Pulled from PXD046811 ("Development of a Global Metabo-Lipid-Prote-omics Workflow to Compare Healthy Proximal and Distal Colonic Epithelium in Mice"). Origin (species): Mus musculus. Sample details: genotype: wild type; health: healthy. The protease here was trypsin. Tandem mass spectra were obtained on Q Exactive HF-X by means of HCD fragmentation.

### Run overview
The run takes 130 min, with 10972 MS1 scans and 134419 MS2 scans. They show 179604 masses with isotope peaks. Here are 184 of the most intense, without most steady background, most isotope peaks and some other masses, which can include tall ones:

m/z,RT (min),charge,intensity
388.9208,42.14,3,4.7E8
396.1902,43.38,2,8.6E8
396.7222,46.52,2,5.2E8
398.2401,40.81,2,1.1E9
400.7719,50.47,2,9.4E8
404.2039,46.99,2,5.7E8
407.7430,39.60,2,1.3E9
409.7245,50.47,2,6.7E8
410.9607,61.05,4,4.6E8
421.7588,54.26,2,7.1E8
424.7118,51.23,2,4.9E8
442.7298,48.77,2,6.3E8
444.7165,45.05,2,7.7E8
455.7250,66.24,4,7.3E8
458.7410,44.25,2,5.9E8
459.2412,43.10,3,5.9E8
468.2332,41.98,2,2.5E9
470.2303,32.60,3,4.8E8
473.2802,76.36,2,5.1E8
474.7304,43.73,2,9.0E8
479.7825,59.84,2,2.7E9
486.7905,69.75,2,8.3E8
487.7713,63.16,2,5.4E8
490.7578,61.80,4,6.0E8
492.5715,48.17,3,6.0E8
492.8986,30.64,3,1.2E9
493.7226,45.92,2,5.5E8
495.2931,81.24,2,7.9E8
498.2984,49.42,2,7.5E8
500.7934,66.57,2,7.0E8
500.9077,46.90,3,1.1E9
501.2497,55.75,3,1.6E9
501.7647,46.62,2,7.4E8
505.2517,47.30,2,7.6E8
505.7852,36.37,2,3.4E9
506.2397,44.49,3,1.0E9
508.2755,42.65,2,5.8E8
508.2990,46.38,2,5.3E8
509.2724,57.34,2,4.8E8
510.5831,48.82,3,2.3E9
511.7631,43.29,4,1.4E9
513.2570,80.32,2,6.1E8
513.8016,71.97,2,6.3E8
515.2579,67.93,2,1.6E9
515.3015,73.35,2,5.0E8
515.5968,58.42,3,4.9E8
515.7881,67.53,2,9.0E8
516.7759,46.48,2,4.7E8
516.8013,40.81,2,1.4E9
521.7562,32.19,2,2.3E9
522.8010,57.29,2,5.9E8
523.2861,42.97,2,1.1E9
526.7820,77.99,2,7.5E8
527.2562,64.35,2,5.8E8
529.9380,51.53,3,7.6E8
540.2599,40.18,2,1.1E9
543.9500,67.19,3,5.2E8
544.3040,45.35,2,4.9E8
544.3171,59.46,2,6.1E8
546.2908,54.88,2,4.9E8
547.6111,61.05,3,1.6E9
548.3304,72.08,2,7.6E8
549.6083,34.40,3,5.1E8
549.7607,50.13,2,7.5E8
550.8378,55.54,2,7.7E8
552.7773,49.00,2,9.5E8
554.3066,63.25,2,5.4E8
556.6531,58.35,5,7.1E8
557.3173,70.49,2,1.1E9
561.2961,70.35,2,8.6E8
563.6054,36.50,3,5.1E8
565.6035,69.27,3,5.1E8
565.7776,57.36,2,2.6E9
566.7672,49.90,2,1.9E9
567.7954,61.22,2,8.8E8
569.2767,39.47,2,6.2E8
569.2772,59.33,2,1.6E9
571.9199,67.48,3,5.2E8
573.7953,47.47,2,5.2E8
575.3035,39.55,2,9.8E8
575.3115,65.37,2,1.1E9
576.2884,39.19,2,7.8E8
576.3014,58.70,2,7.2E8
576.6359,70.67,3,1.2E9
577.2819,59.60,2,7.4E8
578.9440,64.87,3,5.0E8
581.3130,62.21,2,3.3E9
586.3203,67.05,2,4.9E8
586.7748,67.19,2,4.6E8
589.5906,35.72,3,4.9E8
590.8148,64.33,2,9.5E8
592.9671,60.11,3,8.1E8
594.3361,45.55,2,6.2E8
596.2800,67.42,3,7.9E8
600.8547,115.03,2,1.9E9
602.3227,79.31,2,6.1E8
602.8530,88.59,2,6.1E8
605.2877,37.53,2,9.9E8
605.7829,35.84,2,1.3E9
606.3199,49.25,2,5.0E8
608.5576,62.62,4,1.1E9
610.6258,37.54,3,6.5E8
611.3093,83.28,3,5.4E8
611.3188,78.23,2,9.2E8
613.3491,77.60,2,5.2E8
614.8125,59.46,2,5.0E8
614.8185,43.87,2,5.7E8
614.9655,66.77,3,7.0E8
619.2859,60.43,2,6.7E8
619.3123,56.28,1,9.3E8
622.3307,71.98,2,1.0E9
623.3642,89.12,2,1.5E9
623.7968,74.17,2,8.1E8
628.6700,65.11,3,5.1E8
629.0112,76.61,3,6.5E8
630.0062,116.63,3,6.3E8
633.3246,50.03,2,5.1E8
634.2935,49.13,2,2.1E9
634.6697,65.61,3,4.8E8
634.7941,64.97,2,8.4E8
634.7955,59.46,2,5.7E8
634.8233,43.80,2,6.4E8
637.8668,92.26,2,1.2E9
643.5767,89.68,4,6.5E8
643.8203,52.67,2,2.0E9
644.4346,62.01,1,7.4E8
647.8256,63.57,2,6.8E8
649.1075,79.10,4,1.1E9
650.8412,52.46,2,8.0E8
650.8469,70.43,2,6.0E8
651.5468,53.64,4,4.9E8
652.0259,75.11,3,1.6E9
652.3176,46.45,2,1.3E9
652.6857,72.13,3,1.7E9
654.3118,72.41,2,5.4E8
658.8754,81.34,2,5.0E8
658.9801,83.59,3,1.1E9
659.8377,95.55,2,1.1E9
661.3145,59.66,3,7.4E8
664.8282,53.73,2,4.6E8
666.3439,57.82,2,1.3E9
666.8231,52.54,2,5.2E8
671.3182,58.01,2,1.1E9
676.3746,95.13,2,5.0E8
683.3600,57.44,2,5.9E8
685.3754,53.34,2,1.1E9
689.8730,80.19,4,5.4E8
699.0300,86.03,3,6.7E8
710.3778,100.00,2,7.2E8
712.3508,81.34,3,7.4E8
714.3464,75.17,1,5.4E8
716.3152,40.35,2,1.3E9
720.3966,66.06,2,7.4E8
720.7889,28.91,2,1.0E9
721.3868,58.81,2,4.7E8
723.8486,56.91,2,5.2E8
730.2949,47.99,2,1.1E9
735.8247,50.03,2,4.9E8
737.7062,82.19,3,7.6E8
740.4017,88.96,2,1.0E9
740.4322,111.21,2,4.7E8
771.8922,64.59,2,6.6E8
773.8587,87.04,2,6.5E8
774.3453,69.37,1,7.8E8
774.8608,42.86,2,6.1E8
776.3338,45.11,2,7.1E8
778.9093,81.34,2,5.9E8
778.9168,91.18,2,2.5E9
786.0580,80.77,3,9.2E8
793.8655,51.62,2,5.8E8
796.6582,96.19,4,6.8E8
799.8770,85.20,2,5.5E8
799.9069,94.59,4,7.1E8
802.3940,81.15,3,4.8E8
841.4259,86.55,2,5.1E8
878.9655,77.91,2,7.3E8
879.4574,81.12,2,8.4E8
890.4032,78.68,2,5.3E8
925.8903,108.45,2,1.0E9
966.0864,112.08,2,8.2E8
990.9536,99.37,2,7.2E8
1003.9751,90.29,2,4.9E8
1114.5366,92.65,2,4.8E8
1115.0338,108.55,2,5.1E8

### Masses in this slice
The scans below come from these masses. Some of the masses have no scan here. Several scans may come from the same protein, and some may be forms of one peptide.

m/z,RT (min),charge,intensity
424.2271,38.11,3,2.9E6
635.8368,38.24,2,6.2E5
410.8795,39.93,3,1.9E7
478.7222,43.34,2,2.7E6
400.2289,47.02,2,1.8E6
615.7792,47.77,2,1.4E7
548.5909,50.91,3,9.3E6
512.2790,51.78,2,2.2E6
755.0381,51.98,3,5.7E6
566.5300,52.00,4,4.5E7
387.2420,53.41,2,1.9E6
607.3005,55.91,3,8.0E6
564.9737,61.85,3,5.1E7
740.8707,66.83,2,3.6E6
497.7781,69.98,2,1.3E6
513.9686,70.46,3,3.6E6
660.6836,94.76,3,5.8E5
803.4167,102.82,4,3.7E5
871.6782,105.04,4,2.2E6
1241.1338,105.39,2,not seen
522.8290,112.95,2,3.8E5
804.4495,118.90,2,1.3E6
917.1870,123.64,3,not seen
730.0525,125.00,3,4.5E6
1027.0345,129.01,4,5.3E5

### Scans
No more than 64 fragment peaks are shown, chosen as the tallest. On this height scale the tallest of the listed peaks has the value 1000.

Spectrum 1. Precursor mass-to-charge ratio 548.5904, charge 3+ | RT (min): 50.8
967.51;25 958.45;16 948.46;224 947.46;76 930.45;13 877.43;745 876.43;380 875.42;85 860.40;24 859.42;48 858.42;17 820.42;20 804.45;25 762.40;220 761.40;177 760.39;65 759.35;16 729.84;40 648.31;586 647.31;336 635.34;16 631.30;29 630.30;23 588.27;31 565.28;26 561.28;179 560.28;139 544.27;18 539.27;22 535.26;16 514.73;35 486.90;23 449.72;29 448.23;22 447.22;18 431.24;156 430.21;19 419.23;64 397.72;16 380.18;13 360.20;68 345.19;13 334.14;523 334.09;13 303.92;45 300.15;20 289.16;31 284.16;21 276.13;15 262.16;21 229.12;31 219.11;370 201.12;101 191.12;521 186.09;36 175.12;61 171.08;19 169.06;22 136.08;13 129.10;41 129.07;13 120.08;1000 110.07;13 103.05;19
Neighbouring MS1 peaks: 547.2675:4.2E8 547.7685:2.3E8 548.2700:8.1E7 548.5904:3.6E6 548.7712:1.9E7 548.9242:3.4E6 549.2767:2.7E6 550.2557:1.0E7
Rank 1: GQP[Oxidation]GLFGPDGHGYP[Oxidation]GR (0.40)
Source protein: Collagen alpha-4(VI) chain (Col6a4, A2AX52), if the peptide is right
Peak annotations: 175.12 -> y1 +R, 345.19 -> y3 +P[Oxidation]G, 565.28 -> y5 +GY, 759.35 -> y7 +GH, 380.18 -> y7++, 514.73 -> y10++ +GPD, 588.27 -> y11++ +F, 729.84 -> y14++ +P[Oxidation]GL, 486.90 -> y14+++, 186.09 -> b2 +GQ, 169.06 -> b2-NH3, 110.07 -> Imm-H, 120.08 -> Imm-F, 136.08 -> Imm-Y

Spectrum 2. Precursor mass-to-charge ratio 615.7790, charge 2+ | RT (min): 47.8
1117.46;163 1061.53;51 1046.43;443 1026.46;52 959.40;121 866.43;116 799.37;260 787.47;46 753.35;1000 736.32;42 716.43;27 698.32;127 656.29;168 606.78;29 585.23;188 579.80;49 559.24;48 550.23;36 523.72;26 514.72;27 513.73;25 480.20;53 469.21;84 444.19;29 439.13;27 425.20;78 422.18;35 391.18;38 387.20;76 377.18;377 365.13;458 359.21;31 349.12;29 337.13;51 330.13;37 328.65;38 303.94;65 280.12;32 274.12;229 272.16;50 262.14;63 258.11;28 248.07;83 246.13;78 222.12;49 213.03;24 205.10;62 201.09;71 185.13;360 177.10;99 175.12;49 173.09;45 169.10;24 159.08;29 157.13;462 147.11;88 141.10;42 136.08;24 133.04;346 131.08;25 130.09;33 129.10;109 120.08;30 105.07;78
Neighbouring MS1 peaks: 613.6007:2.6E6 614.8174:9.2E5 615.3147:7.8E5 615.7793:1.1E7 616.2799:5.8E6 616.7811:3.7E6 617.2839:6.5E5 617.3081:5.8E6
Rank 1: LASC[Carbamidomethyl]TLC[Carbamidomethyl]YDK (0.99)
Source protein: Collagen alpha-4(VI) chain (Col6a4, A2AX52)
Peak annotations: 147.11 -> y1 +K, 262.14 -> y2 +D, 425.20 -> y3 +Y, 585.23 -> y4 +C[Carbamidomethyl], 698.32 -> y5 +L, 799.37 -> y6 +T, 959.40 -> y7 +C[Carbamidomethyl], 480.20 -> y7++, 1046.43 -> y8 +S, 523.72 -> y8++, 1117.46 -> y9 +A, 559.24 -> y9++, 185.13 -> b2 +LA, 272.16 -> b3 +S, 129.10 -> y1-H2O, 130.09 -> y1-NH3, 391.18 -> y6-H2O++, 514.72 -> y8-H2O++, 550.23 -> y9-H2O++, 157.13 -> a2, 349.12 -> internal-SC[Carbamidomethyl]T, 439.13 -> internal-C[Carbamidomethyl]YD, 133.04 -> Imm-C(cam), 136.08 -> Imm-Y
Probably co-isolated: GFC[Carbamidomethyl]LPPHC[Carbamidomethyl]SR/2 at m/z 615.78, with 175.12 -> y1, 205.10 -> b2, 365.13 -> b3, 422.18 -> y3, 656.29 -> y5, 753.35 -> y6, 866.43 -> y7, 1026.46 -> y8

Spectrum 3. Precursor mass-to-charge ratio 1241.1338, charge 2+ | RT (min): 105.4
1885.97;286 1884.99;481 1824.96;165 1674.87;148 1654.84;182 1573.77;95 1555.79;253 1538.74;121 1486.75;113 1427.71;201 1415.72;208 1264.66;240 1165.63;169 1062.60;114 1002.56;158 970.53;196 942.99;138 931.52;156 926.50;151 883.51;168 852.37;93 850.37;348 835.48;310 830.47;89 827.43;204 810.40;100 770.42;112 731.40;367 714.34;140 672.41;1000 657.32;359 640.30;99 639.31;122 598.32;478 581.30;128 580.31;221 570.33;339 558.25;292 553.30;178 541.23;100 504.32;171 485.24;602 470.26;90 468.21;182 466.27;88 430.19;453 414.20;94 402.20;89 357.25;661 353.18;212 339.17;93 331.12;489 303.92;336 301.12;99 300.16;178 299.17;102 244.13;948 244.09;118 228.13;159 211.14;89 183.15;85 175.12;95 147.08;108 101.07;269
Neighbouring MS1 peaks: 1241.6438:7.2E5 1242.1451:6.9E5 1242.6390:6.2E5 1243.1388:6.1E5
Rank 1: SDQVQVGLVQYSDNIYPAFPLK (0.99)
Source protein: Collagen alpha-4(VI) chain (Col6a4, A2AX52)
Peak annotations: 357.25 -> y3 +PLK, 504.32 -> y4 +F, 672.41 -> y6 +PA, 835.48 -> y7 +Y, 1062.60 -> y9 +NI, 1264.66 -> y11 +SD, 1427.71 -> y12 +Y, 1555.79 -> y13 +Q, 1654.84 -> y14 +V, 1824.96 -> y16 +GL, 331.12 -> b3 +SDQ, 430.19 -> b4 +V, 558.25 -> b5 +Q, 657.32 -> b6 +V, 714.34 -> b7 +G, 827.43 -> b8 +L, 926.50 -> b9 +V, 931.52 -> y8-NH3, 1538.74 -> y13-NH3, 541.23 -> b5-NH3, 639.31 -> b6-H2O, 640.30 -> b6-NH3, 810.40 -> b8-NH3, 402.20 -> a4, 183.15 -> internal-PL-CO, 211.14 -> internal-PL, 228.13 -> internal-QV, 244.09 -> internal-DQ, 101.07 -> Imm-Q

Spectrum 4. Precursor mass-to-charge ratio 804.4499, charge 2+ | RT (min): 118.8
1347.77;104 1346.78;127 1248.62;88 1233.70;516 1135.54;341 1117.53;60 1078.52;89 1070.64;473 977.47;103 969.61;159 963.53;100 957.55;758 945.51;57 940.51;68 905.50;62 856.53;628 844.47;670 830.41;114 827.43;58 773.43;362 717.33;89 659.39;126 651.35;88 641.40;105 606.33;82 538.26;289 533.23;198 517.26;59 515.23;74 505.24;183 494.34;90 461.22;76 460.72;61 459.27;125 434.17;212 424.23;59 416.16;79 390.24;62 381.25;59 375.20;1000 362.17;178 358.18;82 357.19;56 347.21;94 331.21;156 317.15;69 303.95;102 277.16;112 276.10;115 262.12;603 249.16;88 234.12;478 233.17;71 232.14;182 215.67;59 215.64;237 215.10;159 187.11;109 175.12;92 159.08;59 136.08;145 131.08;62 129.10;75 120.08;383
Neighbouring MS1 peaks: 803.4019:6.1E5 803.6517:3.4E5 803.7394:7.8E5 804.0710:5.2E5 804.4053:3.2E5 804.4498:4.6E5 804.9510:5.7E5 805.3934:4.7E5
Rank 1: NFLYILANSLQVGR (0.99)
Source protein: Collagen alpha-4(VI) chain (Col6a4, A2AX52)
Peak annotations: 175.12 -> y1 +R, 232.14 -> y2 +G, 331.21 -> y3 +V, 459.27 -> y4 +Q, 659.39 -> y6 +SL, 773.43 -> y7 +N, 844.47 -> y8 +A, 957.55 -> y9 +L, 1070.64 -> y10 +I, 1233.70 -> y11 +Y, 1346.78 -> y12 +L, 262.12 -> b2 +NF, 375.20 -> b3 +L, 538.26 -> b4 +Y, 651.35 -> b5 +I, 827.43 -> y8-NH3, 357.19 -> b3-H2O, 358.18 -> b3-NH3, 234.12 -> a2, 347.21 -> a3, 249.16 -> internal-LY-CO, 277.16 -> internal-LY, 390.24 -> internal-LYI, 424.23 -> internal-FLY, 120.08 -> Imm-F, 136.08 -> Imm-Y
Probably co-isolated: DVFLGTFLYEYSR/2 at m/z 805.40, with 215.10 -> b2, 362.17 -> b3, 717.33 -> y5, 830.41 -> y6, 1078.52 -> y8, 1135.54 -> y9

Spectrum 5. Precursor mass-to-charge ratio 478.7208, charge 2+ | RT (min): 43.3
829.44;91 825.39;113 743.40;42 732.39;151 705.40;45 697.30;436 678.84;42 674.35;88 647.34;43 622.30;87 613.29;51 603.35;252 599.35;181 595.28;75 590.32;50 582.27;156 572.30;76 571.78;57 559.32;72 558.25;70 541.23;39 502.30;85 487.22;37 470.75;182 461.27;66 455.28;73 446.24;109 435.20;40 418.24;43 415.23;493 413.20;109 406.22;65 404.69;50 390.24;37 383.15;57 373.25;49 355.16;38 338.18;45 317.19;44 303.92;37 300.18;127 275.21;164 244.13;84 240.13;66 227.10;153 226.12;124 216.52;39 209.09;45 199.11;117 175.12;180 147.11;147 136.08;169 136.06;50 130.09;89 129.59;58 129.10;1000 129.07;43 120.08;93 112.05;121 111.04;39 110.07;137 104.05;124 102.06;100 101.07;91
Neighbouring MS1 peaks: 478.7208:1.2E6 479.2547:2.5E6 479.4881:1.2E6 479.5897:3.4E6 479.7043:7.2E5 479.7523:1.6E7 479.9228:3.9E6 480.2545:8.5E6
Rank 1: MKDFMER (0.99)
Source protein: Collagen alpha-4(VI) chain (Col6a4, A2AX52)
Peak annotations: 175.12 -> y1 +R, 435.20 -> y3 +ME, 582.27 -> y4 +F, 697.30 -> y5 +D, 825.39 -> y6 +K, 413.20 -> y6++, 404.69 -> y6-NH3++, 383.15 -> b6-NH3++, 102.06 -> Imm-E, 104.05 -> Imm-M, 120.08 -> Imm-F
Probably co-isolated: TVHAGEVGSPEVVR/3 at m/z 479.59, with 338.18 -> b3, 373.25 -> y3, 502.30 -> y4, 595.28 -> b6, 599.35 -> y5, 743.40 -> y7

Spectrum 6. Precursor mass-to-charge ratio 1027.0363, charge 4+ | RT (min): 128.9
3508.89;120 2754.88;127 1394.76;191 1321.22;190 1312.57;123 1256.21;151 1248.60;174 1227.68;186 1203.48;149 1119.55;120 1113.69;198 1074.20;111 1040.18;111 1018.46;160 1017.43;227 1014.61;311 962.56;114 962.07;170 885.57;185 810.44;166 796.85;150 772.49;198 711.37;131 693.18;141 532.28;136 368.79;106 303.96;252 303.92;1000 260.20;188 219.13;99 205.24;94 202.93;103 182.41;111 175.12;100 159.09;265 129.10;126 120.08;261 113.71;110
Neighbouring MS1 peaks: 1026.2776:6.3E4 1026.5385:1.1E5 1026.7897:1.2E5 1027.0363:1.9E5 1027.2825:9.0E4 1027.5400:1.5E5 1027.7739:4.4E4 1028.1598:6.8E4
Rank 1: NGDKVMAGDEWLFEGPGTYIPQKEVEVVEIIQATVIK with an M+2 precursor (0.90)
Source protein: Major vault protein (Mvp, Q9EQK5)
Peak annotations: 260.20 -> y2 +IK, 772.49 -> y7, 885.57 -> y8 +I, 1014.61 -> y9 +E, 1113.69 -> y10 +V, 962.07 -> y17++, 1227.68 -> y22++, 1256.21 -> y23++ +G, 1017.43 -> b10, 796.85 -> b14++, 129.10 -> y1-H2O, 532.28 -> internal-PGTYI, 711.37 -> internal-PQKEVE, 120.08 -> Imm-F, 159.09 -> Imm-W

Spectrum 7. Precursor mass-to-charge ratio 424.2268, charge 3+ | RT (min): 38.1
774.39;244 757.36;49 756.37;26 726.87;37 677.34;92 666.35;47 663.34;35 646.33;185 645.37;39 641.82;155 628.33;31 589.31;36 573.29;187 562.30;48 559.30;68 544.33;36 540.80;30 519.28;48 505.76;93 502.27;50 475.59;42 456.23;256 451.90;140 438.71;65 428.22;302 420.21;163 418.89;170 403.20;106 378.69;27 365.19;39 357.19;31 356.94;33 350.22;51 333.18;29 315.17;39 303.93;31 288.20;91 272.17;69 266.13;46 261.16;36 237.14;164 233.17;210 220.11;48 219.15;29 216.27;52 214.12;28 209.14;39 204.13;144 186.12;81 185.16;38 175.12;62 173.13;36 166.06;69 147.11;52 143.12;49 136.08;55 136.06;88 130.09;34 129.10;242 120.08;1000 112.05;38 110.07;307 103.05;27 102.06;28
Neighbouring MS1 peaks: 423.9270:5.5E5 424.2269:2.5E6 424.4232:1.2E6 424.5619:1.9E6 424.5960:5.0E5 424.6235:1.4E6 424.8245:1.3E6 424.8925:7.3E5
Rank 1: FLVHQGSVNNR (0.99)
Source protein: Collagen alpha-4(VI) chain (Col6a4, A2AX52)
Peak annotations: 175.12 -> y1 +R, 403.20 -> y3 +NN, 502.27 -> y4 +V, 589.31 -> y5 +S, 646.33 -> y6 +G, 774.39 -> y7 +Q, 456.23 -> y8++ +H, 505.76 -> y9++ +V, 562.30 -> y10++ +L, 261.16 -> b2 +FL, 756.37 -> y7-H2O, 757.36 -> y7-NH3, 378.69 -> y7-H2O++, 233.17 -> a2, 186.12 -> internal-VN-CO, 209.14 -> internal-VH-CO, 214.12 -> internal-VN, 237.14 -> internal-VH, 266.13 -> internal-HQ, 350.22 -> internal-LVH, 365.19 -> internal-VHQ, 110.07 -> Imm-H, 120.08 -> Imm-F

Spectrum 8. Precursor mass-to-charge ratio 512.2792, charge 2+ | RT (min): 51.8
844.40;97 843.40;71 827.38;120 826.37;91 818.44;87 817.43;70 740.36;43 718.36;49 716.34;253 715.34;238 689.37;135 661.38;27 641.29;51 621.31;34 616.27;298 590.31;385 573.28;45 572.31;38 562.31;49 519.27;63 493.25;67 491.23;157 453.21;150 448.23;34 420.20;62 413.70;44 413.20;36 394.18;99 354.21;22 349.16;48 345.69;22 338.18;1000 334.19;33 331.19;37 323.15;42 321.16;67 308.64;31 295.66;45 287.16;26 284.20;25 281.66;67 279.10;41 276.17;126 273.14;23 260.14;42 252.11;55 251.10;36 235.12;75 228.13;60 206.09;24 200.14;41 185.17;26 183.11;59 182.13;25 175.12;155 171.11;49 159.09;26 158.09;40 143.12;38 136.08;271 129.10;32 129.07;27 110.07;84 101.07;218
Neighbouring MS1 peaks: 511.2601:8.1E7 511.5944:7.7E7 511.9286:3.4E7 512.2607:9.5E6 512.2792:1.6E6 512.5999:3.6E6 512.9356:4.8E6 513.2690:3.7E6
Rank 1: VAIVSYN[Deamidated]TR (0.65)
Source protein: Collagen alpha-4(VI) chain (Col6a4, A2AX52), if the peptide is right
Peak annotations: 175.12 -> y1 +R, 276.17 -> y2 +T, 641.29 -> y5 +SYN[Deamidated], 740.36 -> y6 +V, 171.11 -> b2 +VA, 284.20 -> b3 +I, 158.09 -> y1-NH3, 143.12 -> a2, 136.08 -> Imm-Y

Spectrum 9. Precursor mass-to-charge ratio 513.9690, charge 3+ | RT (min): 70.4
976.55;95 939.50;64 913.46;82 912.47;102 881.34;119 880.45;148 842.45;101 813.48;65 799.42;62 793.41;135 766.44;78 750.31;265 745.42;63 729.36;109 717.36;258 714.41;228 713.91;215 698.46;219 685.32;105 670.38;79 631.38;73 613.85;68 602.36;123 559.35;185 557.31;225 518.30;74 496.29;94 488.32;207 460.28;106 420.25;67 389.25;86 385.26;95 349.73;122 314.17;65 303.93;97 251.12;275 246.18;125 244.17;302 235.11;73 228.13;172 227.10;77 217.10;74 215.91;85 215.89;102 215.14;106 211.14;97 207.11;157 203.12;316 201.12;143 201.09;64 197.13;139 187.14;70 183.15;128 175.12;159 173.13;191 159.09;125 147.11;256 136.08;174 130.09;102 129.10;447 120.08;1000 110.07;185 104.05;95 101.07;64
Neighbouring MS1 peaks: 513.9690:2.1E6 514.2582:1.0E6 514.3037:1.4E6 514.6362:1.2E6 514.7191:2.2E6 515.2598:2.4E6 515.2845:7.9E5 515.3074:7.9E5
Rank 1: LSLLHYDPIVNKK (0.99)
Source protein: Large ribosomal subunit protein bL33m (Mrpl33, Q9CQP0)
Peak annotations: 147.11 -> y1 +K, 389.25 -> y3 +NK, 488.32 -> y4 +V, 698.46 -> y6 +PI, 349.73 -> y6++, 813.48 -> y7 +D, 976.55 -> y8 +Y, 557.31 -> y9++ +H, 613.85 -> y10++ +L, 713.91 -> y12++ +SL, 201.12 -> b2 +LS, 939.50 -> b8, 129.10 -> y1-H2O, 130.09 -> y1-NH3, 173.13 -> a2, 110.07 -> Imm-H, 136.08 -> Imm-Y, 714.41 -> y12++ isotope

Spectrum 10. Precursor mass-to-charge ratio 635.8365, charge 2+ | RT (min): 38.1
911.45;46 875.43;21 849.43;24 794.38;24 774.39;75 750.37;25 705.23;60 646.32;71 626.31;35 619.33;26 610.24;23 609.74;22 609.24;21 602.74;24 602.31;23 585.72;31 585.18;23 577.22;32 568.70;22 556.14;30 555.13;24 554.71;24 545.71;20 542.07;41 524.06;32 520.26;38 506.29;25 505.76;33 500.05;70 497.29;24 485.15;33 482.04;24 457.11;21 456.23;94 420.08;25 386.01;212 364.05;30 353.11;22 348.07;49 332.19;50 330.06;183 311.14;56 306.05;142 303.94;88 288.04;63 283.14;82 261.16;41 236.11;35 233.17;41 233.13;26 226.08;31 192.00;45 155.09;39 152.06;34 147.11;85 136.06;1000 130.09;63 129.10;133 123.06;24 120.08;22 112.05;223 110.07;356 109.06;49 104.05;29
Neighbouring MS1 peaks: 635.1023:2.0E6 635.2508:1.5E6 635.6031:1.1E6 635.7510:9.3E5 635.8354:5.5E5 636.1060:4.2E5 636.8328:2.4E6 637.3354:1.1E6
Same neutral mass as scan 7, in a different charge state and at about the same time. Shared peaks include that scan's b2, y6, y7, y8++ and y9++.
Rank 1: FLVHQGSVNNR (0.90)
Source protein: Collagen alpha-4(VI) chain (Col6a4, A2AX52)
Peak annotations: 646.32 -> y6, 774.39 -> y7 +Q, 911.45 -> y8 +H, 456.23 -> y8++, 505.76 -> y9++ +V, 261.16 -> b2 +FL, 497.29 -> b4 +VH, 233.17 -> a2, 110.07 -> Imm-H, 120.08 -> Imm-F

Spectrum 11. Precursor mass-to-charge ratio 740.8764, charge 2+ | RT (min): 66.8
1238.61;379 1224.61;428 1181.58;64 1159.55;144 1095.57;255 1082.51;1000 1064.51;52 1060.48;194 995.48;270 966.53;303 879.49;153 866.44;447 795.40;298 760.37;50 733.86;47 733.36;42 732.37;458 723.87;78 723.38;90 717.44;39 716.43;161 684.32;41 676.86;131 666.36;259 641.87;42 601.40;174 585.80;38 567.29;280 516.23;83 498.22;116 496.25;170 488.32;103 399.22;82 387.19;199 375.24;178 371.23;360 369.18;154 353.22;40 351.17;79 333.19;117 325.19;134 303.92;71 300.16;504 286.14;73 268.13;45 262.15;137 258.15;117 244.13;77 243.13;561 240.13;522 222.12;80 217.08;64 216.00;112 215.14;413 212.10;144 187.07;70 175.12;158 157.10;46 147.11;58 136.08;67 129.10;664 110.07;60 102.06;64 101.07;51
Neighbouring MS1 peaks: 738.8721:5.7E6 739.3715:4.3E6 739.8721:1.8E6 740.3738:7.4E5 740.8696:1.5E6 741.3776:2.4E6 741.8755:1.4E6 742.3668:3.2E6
Rank 1: LEGVSEAEVAYASR (0.90)
Source protein: Collagen alpha-4(VI) chain (Col6a4, A2AX52)
Peak annotations: 175.12 -> y1 +R, 262.15 -> y2 +S, 333.19 -> y3 +A, 496.25 -> y4 +Y, 567.29 -> y5 +A, 666.36 -> y6 +V, 795.40 -> y7 +E, 866.44 -> y8 +A, 995.48 -> y9 +E, 1082.51 -> y10 +S, 1181.58 -> y11 +V, 1238.61 -> y12 +G, 243.13 -> b2 +LE, 300.16 -> b3 +G, 399.22 -> b4 +V, 1064.51 -> y10-H2O, 215.14 -> a2, 371.23 -> a4, 129.10 -> internal-GV-CO, 157.10 -> internal-GV, 187.07 -> internal-EG, 217.08 -> internal-SE, 268.13 -> internal-EGV-H2O, 286.14 -> internal-EGV, 387.19 -> internal-VSEA, 102.06 -> Imm-E, 136.08 -> Imm-Y

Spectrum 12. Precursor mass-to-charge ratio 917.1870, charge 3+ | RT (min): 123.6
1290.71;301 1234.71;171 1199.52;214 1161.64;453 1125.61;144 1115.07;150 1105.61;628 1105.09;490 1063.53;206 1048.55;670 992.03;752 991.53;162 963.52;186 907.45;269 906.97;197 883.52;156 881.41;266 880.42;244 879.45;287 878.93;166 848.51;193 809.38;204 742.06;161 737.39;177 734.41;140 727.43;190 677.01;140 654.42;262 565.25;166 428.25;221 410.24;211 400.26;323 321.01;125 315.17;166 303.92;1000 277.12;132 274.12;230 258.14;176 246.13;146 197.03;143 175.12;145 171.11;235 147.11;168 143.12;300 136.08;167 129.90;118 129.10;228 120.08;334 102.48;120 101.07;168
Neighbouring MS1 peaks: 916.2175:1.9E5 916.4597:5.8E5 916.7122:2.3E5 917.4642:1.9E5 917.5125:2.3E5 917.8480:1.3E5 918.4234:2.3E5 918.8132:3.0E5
Rank 1: GLSGLLLIGLGGAHKLEELQELEFGR (0.90)
Source protein: Collagen alpha-4(VI) chain (Col6a4, A2AX52)
Peak annotations: 175.12 -> y1 +R, 991.53 -> y8, 906.97 -> y16++, 963.52 -> y17++ +L, 992.03 -> y18++ +G, 1048.55 -> y19++ +I, 1105.09 -> y20++ +L, 1161.64 -> y21++ +L, 171.11 -> b2 +GL, 258.14 -> b3 +S, 315.17 -> b4 +G, 428.25 -> b5 +L, 654.42 -> b7 +LL, 737.39 -> y12-NH3++, 410.24 -> b5-H2O, 143.12 -> a2, 400.26 -> a5, 101.07 -> Imm-Q, 120.08 -> Imm-F

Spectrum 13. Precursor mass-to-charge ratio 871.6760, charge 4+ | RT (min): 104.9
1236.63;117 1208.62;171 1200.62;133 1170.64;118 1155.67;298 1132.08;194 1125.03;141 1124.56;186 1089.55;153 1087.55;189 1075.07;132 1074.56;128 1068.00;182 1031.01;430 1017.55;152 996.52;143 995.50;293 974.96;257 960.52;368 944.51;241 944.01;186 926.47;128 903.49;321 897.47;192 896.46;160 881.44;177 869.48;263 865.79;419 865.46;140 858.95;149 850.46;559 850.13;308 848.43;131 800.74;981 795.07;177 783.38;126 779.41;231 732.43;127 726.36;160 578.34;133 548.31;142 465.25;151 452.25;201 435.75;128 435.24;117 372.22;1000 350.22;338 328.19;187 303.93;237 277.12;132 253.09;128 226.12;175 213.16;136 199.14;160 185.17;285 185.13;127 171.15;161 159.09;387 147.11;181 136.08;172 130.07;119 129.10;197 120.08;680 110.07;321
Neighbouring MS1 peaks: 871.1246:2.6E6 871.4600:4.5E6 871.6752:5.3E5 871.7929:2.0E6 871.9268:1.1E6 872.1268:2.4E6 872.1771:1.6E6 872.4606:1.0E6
Rank 1: ALLDFEDKNGDKVMAGDEWLFEGPGTYIPQK (0.90)
Source protein: Major vault protein (Mvp, Q9EQK5)
Peak annotations: 147.11 -> y1 +K, 372.22 -> y3 +PQ, 903.49 -> y8, 452.25 -> y8++, 960.52 -> y9 +G, 1089.55 -> y10 +E, 1236.63 -> y11 +F, 185.13 -> b2 +AL, 974.96 -> b18++, 1068.00 -> b19++ +W, 129.10 -> y1-H2O, 881.44 -> y15-H2O++, 1124.56 -> y20-H2O++, 120.08 -> Imm-F, 136.08 -> Imm-Y, 159.09 -> Imm-W
Probably co-isolated: VIHDNFGIVEGLM[Oxidation]TTVHAITATQK/3 at m/z 871.12, with 213.16 -> b2, 350.22 -> b3, 465.25 -> b4, 548.31 -> y5, 726.36 -> b6, 783.38 -> b7, 869.48 -> y8, 896.46 -> b8, 1170.64 -> y11

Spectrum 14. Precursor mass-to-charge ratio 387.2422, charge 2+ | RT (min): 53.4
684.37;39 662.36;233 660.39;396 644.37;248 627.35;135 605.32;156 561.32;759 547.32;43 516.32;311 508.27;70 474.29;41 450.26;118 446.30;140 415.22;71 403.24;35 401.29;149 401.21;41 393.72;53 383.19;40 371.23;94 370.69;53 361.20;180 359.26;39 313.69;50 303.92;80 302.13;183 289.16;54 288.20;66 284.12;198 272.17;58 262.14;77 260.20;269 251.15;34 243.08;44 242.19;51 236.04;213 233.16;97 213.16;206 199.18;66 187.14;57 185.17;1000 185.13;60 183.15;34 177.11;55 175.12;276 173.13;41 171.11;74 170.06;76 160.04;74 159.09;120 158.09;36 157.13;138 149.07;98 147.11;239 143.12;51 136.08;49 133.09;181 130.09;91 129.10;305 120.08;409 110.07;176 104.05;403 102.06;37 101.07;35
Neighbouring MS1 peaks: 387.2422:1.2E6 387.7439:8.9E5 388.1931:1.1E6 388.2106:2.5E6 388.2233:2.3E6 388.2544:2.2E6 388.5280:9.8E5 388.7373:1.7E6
Rank 1: LVDSVLK (0.99)
Source protein: Collagen alpha-4(VI) chain (Col6a4, A2AX52)
Peak annotations: 147.11 -> y1 +K, 260.20 -> y2 +L, 359.26 -> y3 +V, 446.30 -> y4 +S, 561.32 -> y5 +D, 660.39 -> y6 +V, 213.16 -> b2 +LV, 415.22 -> b4 +DS, 129.10 -> y1-H2O, 130.09 -> y1-NH3, 242.19 -> y2-H2O, 185.17 -> a2

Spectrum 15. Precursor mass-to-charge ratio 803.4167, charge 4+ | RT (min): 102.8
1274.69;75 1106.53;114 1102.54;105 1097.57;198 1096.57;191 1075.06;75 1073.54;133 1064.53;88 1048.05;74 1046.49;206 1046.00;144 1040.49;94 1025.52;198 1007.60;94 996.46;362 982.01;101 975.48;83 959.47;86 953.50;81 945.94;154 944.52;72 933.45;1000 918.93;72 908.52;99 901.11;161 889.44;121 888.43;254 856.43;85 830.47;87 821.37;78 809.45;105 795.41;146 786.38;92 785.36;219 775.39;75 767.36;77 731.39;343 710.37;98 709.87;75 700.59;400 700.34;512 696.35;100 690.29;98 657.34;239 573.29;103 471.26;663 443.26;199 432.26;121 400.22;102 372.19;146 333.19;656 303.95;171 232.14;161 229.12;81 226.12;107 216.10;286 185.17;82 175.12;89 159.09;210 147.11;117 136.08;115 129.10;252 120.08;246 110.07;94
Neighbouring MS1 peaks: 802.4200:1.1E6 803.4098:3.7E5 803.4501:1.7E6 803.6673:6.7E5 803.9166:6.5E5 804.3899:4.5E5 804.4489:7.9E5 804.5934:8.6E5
Rank 1: AKDGVPQIVVLVTDGESSDEVQDVADQLKR (0.90)
Source protein: Collagen alpha-4(VI) chain (Col6a4, A2AX52)
Peak annotations: 175.12 -> y1 +R, 944.52 -> y8, 888.43 -> y16++, 945.94 -> y17++ +D, 996.46 -> y18++ +T, 1046.00 -> y19++ +V, 1102.54 -> y20++ +L, 372.19 -> b4, 471.26 -> b5 +V, 809.45 -> b8 +PQI, 908.52 -> b9 +V, 1007.60 -> b10 +V, 786.38 -> y14-H2O++, 443.26 -> a5, 400.22 -> internal-KDGV, 1046.49 -> y19++ isotope

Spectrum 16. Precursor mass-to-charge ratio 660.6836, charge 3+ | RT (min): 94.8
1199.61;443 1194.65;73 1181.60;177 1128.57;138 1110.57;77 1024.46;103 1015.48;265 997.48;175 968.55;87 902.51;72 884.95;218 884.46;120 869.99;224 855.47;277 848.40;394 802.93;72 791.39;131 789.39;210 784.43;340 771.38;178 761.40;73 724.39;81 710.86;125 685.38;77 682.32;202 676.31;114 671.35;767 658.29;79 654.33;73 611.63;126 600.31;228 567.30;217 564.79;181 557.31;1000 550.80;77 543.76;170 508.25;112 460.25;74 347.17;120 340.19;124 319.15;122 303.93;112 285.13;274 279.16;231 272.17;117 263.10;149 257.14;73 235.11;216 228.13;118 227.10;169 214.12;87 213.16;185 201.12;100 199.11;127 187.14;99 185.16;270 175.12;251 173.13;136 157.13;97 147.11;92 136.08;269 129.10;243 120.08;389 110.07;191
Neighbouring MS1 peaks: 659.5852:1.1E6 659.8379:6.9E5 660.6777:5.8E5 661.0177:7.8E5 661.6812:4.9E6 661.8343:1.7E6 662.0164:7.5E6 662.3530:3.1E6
Rank 1: VLYAIVASETSIWDREK (0.90)
Source protein: Collagen alpha-4(VI) chain (Col6a4, A2AX52)
Peak annotations: 147.11 -> y1 +K, 710.86 -> y12++, 802.93 -> y14++ +AI, 884.46 -> y15++ +Y, 213.16 -> b2 +VL, 129.10 -> y1-H2O, 185.16 -> a2, 136.08 -> Imm-Y
Probably co-isolated: EDFQRIPELAINPLGDR/3 at m/z 661.68, with 175.12 -> y1, 347.17 -> y3, 460.25 -> y4, 557.31 -> y5, 671.35 -> y6, 676.31 -> b5, 784.43 -> y7, 789.39 -> b6, 855.47 -> y8, 968.55 -> y9, 1015.48 -> b8, 1128.57 -> b9, 1194.65 -> y11, 1199.61 -> b10

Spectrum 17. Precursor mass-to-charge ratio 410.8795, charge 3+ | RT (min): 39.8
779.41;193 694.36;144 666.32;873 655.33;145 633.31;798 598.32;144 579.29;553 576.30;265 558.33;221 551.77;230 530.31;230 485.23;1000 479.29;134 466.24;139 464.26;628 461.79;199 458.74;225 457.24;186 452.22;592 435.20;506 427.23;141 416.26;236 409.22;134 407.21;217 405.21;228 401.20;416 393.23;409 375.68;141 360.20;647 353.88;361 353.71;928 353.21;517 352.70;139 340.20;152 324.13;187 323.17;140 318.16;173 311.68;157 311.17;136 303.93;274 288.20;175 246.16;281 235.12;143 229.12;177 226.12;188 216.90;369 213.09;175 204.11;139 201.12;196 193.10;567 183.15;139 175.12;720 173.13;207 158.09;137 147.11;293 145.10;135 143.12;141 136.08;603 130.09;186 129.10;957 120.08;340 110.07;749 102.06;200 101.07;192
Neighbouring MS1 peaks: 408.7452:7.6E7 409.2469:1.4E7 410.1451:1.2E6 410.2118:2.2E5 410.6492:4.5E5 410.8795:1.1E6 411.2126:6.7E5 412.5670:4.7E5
Rank 1: C[Carbamidomethyl]RPALGC[Carbamidomethyl]QLR (0.98)
Source protein: Collagen alpha-4(VI) chain (Col6a4, A2AX52)
Peak annotations: 175.12 -> y1 +R, 288.20 -> y2 +L, 416.26 -> y3 +Q, 576.30 -> y4 +C[Carbamidomethyl], 633.31 -> y5 +G, 409.22 -> y7++ +AL, 485.23 -> b4, 598.32 -> b5 +L, 655.33 -> b6 +G, 158.09 -> y1-NH3, 457.24 -> a4, 405.21 -> parent-NH3+++, 101.07 -> Imm-Q
Probably co-isolated: KGEHLSDAFAR/3 at m/z 410.88, with 246.16 -> y2, 393.23 -> y3, 452.22 -> b4, 464.26 -> y4, 579.29 -> y5, 666.32 -> y6, 779.41 -> y7

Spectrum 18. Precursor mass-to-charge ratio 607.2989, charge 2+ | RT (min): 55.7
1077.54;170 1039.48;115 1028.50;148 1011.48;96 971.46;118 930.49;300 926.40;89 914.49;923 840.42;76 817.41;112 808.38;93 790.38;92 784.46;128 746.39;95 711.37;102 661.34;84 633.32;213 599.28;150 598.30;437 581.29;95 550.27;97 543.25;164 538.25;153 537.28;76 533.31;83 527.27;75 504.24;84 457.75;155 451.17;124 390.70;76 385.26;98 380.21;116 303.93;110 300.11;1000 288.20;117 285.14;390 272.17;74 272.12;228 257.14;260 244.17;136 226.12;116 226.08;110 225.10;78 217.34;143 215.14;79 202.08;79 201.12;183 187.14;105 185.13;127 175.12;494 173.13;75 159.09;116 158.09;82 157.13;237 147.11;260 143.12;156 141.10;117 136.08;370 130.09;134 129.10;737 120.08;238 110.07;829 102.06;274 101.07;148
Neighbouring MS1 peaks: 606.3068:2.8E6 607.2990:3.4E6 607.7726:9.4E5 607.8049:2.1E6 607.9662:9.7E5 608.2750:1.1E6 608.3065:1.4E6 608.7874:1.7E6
Relative to scan 17, this peptide measures about 17.03 Da lighter. Shared peaks include that scan's y1, y2 and y5. Moved by the same mass: scan 17's b5 to 581.29.
Rank 1: C[Pyro-carbamidomethyl]RPALGC[Carbamidomethyl]QLR (0.55)
Source protein: Collagen alpha-4(VI) chain (Col6a4, A2AX52), if the peptide is right
Peak annotations: 175.12 -> y1 +R, 288.20 -> y2 +L, 633.32 -> y5 +GC[Carbamidomethyl]Q, 746.39 -> y6 +L, 914.49 -> y8 +PA, 457.75 -> y8++, 300.11 -> b2 +C[Pyro-carbamidomethyl]R, 581.29 -> b5 +PAL, 926.40 -> b8 +GC[Carbamidomethyl]Q, 1039.48 -> b9 +L, 158.09 -> y1-NH3, 451.17 -> b4-NH3, 272.12 -> a2, 1011.48 -> a9, 598.30 -> parent-H2O++, 101.07 -> Imm-Q

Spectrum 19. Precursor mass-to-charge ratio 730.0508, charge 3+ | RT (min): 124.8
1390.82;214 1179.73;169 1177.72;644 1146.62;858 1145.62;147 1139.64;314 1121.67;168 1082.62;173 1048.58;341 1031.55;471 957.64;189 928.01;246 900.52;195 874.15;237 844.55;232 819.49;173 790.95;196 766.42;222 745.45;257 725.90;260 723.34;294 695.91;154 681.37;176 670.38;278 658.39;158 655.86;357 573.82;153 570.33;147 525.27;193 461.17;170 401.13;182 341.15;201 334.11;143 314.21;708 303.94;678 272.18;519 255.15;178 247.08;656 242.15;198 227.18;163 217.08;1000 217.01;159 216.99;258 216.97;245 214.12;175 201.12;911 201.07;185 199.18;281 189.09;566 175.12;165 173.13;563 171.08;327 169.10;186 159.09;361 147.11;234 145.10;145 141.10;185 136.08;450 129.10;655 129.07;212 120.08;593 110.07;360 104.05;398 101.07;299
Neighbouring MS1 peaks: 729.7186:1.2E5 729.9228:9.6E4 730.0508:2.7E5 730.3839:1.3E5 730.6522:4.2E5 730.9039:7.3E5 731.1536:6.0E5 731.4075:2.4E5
Rank 1: MDVDFLQSLGETAIHLSLAK (0.90)
Source protein: Collagen alpha-4(VI) chain (Col6a4, A2AX52)
Peak annotations: 147.11 -> y1 +K, 1082.62 -> y10, 1139.64 -> y11 +G, 570.33 -> y11++, 670.38 -> y13++ +SL, 790.95 -> y15++ +LQ, 247.08 -> b2 +MD, 461.17 -> b4 +VD, 129.10 -> y1-H2O, 201.12 -> y2-NH3, 314.21 -> y3-NH3, 725.90 -> y14-NH3++, 101.07 -> Imm-Q, 104.05 -> Imm-M, 110.07 -> Imm-H, 120.08 -> Imm-F

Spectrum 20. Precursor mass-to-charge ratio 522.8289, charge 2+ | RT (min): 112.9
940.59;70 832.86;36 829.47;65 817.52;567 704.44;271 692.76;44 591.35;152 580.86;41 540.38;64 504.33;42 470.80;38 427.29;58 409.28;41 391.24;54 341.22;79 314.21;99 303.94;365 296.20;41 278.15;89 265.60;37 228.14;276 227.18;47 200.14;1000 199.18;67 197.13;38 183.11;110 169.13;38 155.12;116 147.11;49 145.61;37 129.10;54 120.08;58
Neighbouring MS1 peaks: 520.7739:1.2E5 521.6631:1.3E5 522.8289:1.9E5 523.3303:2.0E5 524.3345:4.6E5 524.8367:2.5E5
Rank 1: NILLSLLMK (0.99)
Source protein: Collagen alpha-4(VI) chain (Col6a4, A2AX52)
Peak annotations: 147.11 -> y1 +K, 278.15 -> y2 +M, 391.24 -> y3 +L, 591.35 -> y5 +SL, 704.44 -> y6 +L, 817.52 -> y7 +L, 228.14 -> b2 +NI, 341.22 -> b3 +L, 129.10 -> y1-H2O, 200.14 -> a2, 199.18 -> internal-IL-CO, 227.18 -> internal-IL, 296.20 -> internal-LLS-H2O, 314.21 -> internal-LLS, 427.29 -> internal-ILLS

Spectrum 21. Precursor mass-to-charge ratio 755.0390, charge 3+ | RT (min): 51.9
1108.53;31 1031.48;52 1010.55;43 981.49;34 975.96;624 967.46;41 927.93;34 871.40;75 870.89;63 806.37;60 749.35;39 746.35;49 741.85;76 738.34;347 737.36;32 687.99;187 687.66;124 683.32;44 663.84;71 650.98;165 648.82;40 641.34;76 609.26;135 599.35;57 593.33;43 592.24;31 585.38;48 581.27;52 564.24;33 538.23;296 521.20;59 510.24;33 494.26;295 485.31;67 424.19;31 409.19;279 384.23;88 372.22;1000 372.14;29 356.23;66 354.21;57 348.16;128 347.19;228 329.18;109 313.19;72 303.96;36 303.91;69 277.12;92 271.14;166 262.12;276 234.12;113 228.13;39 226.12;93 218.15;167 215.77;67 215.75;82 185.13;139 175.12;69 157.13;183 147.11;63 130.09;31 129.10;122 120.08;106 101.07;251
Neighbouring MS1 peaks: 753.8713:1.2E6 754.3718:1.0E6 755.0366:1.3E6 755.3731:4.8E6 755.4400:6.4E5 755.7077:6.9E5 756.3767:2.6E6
Rank 1: ALQPLEEGEGEEKVAHQAGDR (0.90)
Source protein: Major vault protein (Mvp, Q9EQK5)
Peak annotations: 175.12 -> y1 +R, 683.32 -> y6, 648.82 -> y12++, 741.85 -> y14++ +GE, 806.37 -> y15++ +E, 870.89 -> y16++ +E, 975.96 -> y18++ +PL, 650.98 -> y18+++, 185.13 -> b2 +AL, 313.19 -> b3 +Q, 1031.48 -> y19-NH3++, 157.13 -> a2, 101.07 -> Imm-Q

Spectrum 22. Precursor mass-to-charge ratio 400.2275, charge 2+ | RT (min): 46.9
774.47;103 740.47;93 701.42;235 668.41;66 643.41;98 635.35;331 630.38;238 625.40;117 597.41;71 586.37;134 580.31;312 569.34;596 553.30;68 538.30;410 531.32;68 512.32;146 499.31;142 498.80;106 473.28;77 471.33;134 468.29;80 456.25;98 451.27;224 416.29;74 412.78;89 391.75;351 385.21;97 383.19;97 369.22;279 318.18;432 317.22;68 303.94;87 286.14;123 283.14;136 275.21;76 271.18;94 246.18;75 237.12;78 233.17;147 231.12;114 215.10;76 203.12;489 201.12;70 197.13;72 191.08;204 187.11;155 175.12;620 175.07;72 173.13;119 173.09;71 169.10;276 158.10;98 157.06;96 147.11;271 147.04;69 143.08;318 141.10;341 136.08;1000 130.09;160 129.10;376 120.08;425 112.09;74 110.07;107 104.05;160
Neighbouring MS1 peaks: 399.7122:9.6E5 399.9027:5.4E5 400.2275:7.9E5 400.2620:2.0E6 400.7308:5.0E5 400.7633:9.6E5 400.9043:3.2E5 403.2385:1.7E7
Rank 1: MVTVPPR (0.99)
Source protein: Major vault protein (Mvp, Q9EQK5)
Peak annotations: 175.12 -> y1 +R, 369.22 -> y3 +PP, 468.29 -> y4 +V, 569.34 -> y5 +T, 668.41 -> y6 +V, 231.12 -> b2 +MV, 451.27 -> y4-NH3, 203.12 -> a2, 104.05 -> Imm-M, 112.09 -> Imm-R-NH3

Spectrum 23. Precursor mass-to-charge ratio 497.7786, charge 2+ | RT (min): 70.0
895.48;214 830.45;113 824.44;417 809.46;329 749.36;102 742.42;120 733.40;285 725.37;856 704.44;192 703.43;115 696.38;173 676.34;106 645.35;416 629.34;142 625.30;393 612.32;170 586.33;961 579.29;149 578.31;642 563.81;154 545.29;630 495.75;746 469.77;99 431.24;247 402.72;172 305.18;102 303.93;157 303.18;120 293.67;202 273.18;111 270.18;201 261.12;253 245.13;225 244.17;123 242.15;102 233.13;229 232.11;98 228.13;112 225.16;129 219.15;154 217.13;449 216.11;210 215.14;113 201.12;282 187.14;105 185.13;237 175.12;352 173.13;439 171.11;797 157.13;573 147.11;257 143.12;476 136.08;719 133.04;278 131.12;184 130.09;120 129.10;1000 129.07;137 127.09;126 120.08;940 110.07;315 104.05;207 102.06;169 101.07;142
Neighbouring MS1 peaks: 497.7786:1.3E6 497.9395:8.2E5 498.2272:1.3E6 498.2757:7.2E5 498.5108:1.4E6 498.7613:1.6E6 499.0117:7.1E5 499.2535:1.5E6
Rank 1: VAVFFQAGR (0.99)
Source protein: Collagen alpha-4(VI) chain (Col6a4, A2AX52)
Peak annotations: 175.12 -> y1 +R, 303.18 -> y3 +AG, 431.24 -> y4 +Q, 578.31 -> y5 +F, 725.37 -> y6 +F, 824.44 -> y7 +V, 895.48 -> y8 +A, 171.11 -> b2 +VA, 270.18 -> b3 +V, 143.12 -> a2, 101.07 -> Imm-Q, 120.08 -> Imm-F

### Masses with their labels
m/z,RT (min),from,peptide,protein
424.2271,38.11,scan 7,FLVHQGSVNNR,Col6a4
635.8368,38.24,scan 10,FLVHQGSVNNR,Col6a4
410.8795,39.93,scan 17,C[Carbamidomethyl]RPALGC[Carbamidomethyl]QLR,Col6a4
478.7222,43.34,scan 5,MKDFMER,Col6a4
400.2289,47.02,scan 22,MVTVPPR,Mvp
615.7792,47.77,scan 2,LASC[Carbamidomethyl]TLC[Carbamidomethyl]YDK,Col6a4
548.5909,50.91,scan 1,GQP[Oxidation]GLFGPDGHGYP[Oxidation]GR (only a guess),"Col6a4, if the peptide is right"
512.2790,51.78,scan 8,VAIVSYN[Deamidated]TR (uncertain),"Col6a4, if the peptide is right"
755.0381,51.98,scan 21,ALQPLEEGEGEEKVAHQAGDR,Mvp
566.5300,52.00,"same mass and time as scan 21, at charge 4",ALQPLEEGEGEEKVAHQAGDR,Mvp
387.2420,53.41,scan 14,LVDSVLK,Col6a4
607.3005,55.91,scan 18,C[Pyro-carbamidomethyl]RPALGC[Carbamidomethyl]QLR (uncertain),"Col6a4, if the peptide is right"
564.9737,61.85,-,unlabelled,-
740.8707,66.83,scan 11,LEGVSEAEVAYASR,Col6a4
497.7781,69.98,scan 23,VAVFFQAGR,Col6a4
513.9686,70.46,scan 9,LSLLHYDPIVNKK,Mrpl33
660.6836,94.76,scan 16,VLYAIVASETSIWDREK,Col6a4
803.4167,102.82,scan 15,AKDGVPQIVVLVTDGESSDEVQDVADQLKR,Col6a4
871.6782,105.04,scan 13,ALLDFEDKNGDKVMAGDEWLFEGPGTYIPQK,Mvp
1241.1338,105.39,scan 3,SDQVQVGLVQYSDNIYPAFPLK,Col6a4
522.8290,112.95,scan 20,NILLSLLMK,Col6a4
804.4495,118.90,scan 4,NFLYILANSLQVGR,Col6a4
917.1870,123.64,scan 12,GLSGLLLIGLGGAHKLEELQELEFGR,Col6a4
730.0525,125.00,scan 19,MDVDFLQSLGETAIHLSLAK,Col6a4
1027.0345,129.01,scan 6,NGDKVMAGDEWLFEGPGTYIPQKEVEVVEIIQATVIK with an M+2 precursor,Mvp

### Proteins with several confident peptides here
- Scans 2, 3, 4, 5, 7, 10, 11, 12, 14, 15, 16, 17, 19, 20 and 23: 14 peptides of Collagen alpha-4(VI) chain (Col6a4, A2AX52). These scans cover residues 53-66, 269-290, 334-363, 1049-1055, 1287-1317, 1346-1371, 1797-1805, 1885-1893, 1953-1972, 2004-2010, 2102-2118 and 2165-2178 of its 2309 residues. Scans 1, 8 and 18 may belong here too.
- Scans 6, 13, 21 and 22: 4 peptides of Major vault protein (Mvp, Q9EQK5). These scans cover residues 50-56, 125-169 and 336-356 of its 861 residues.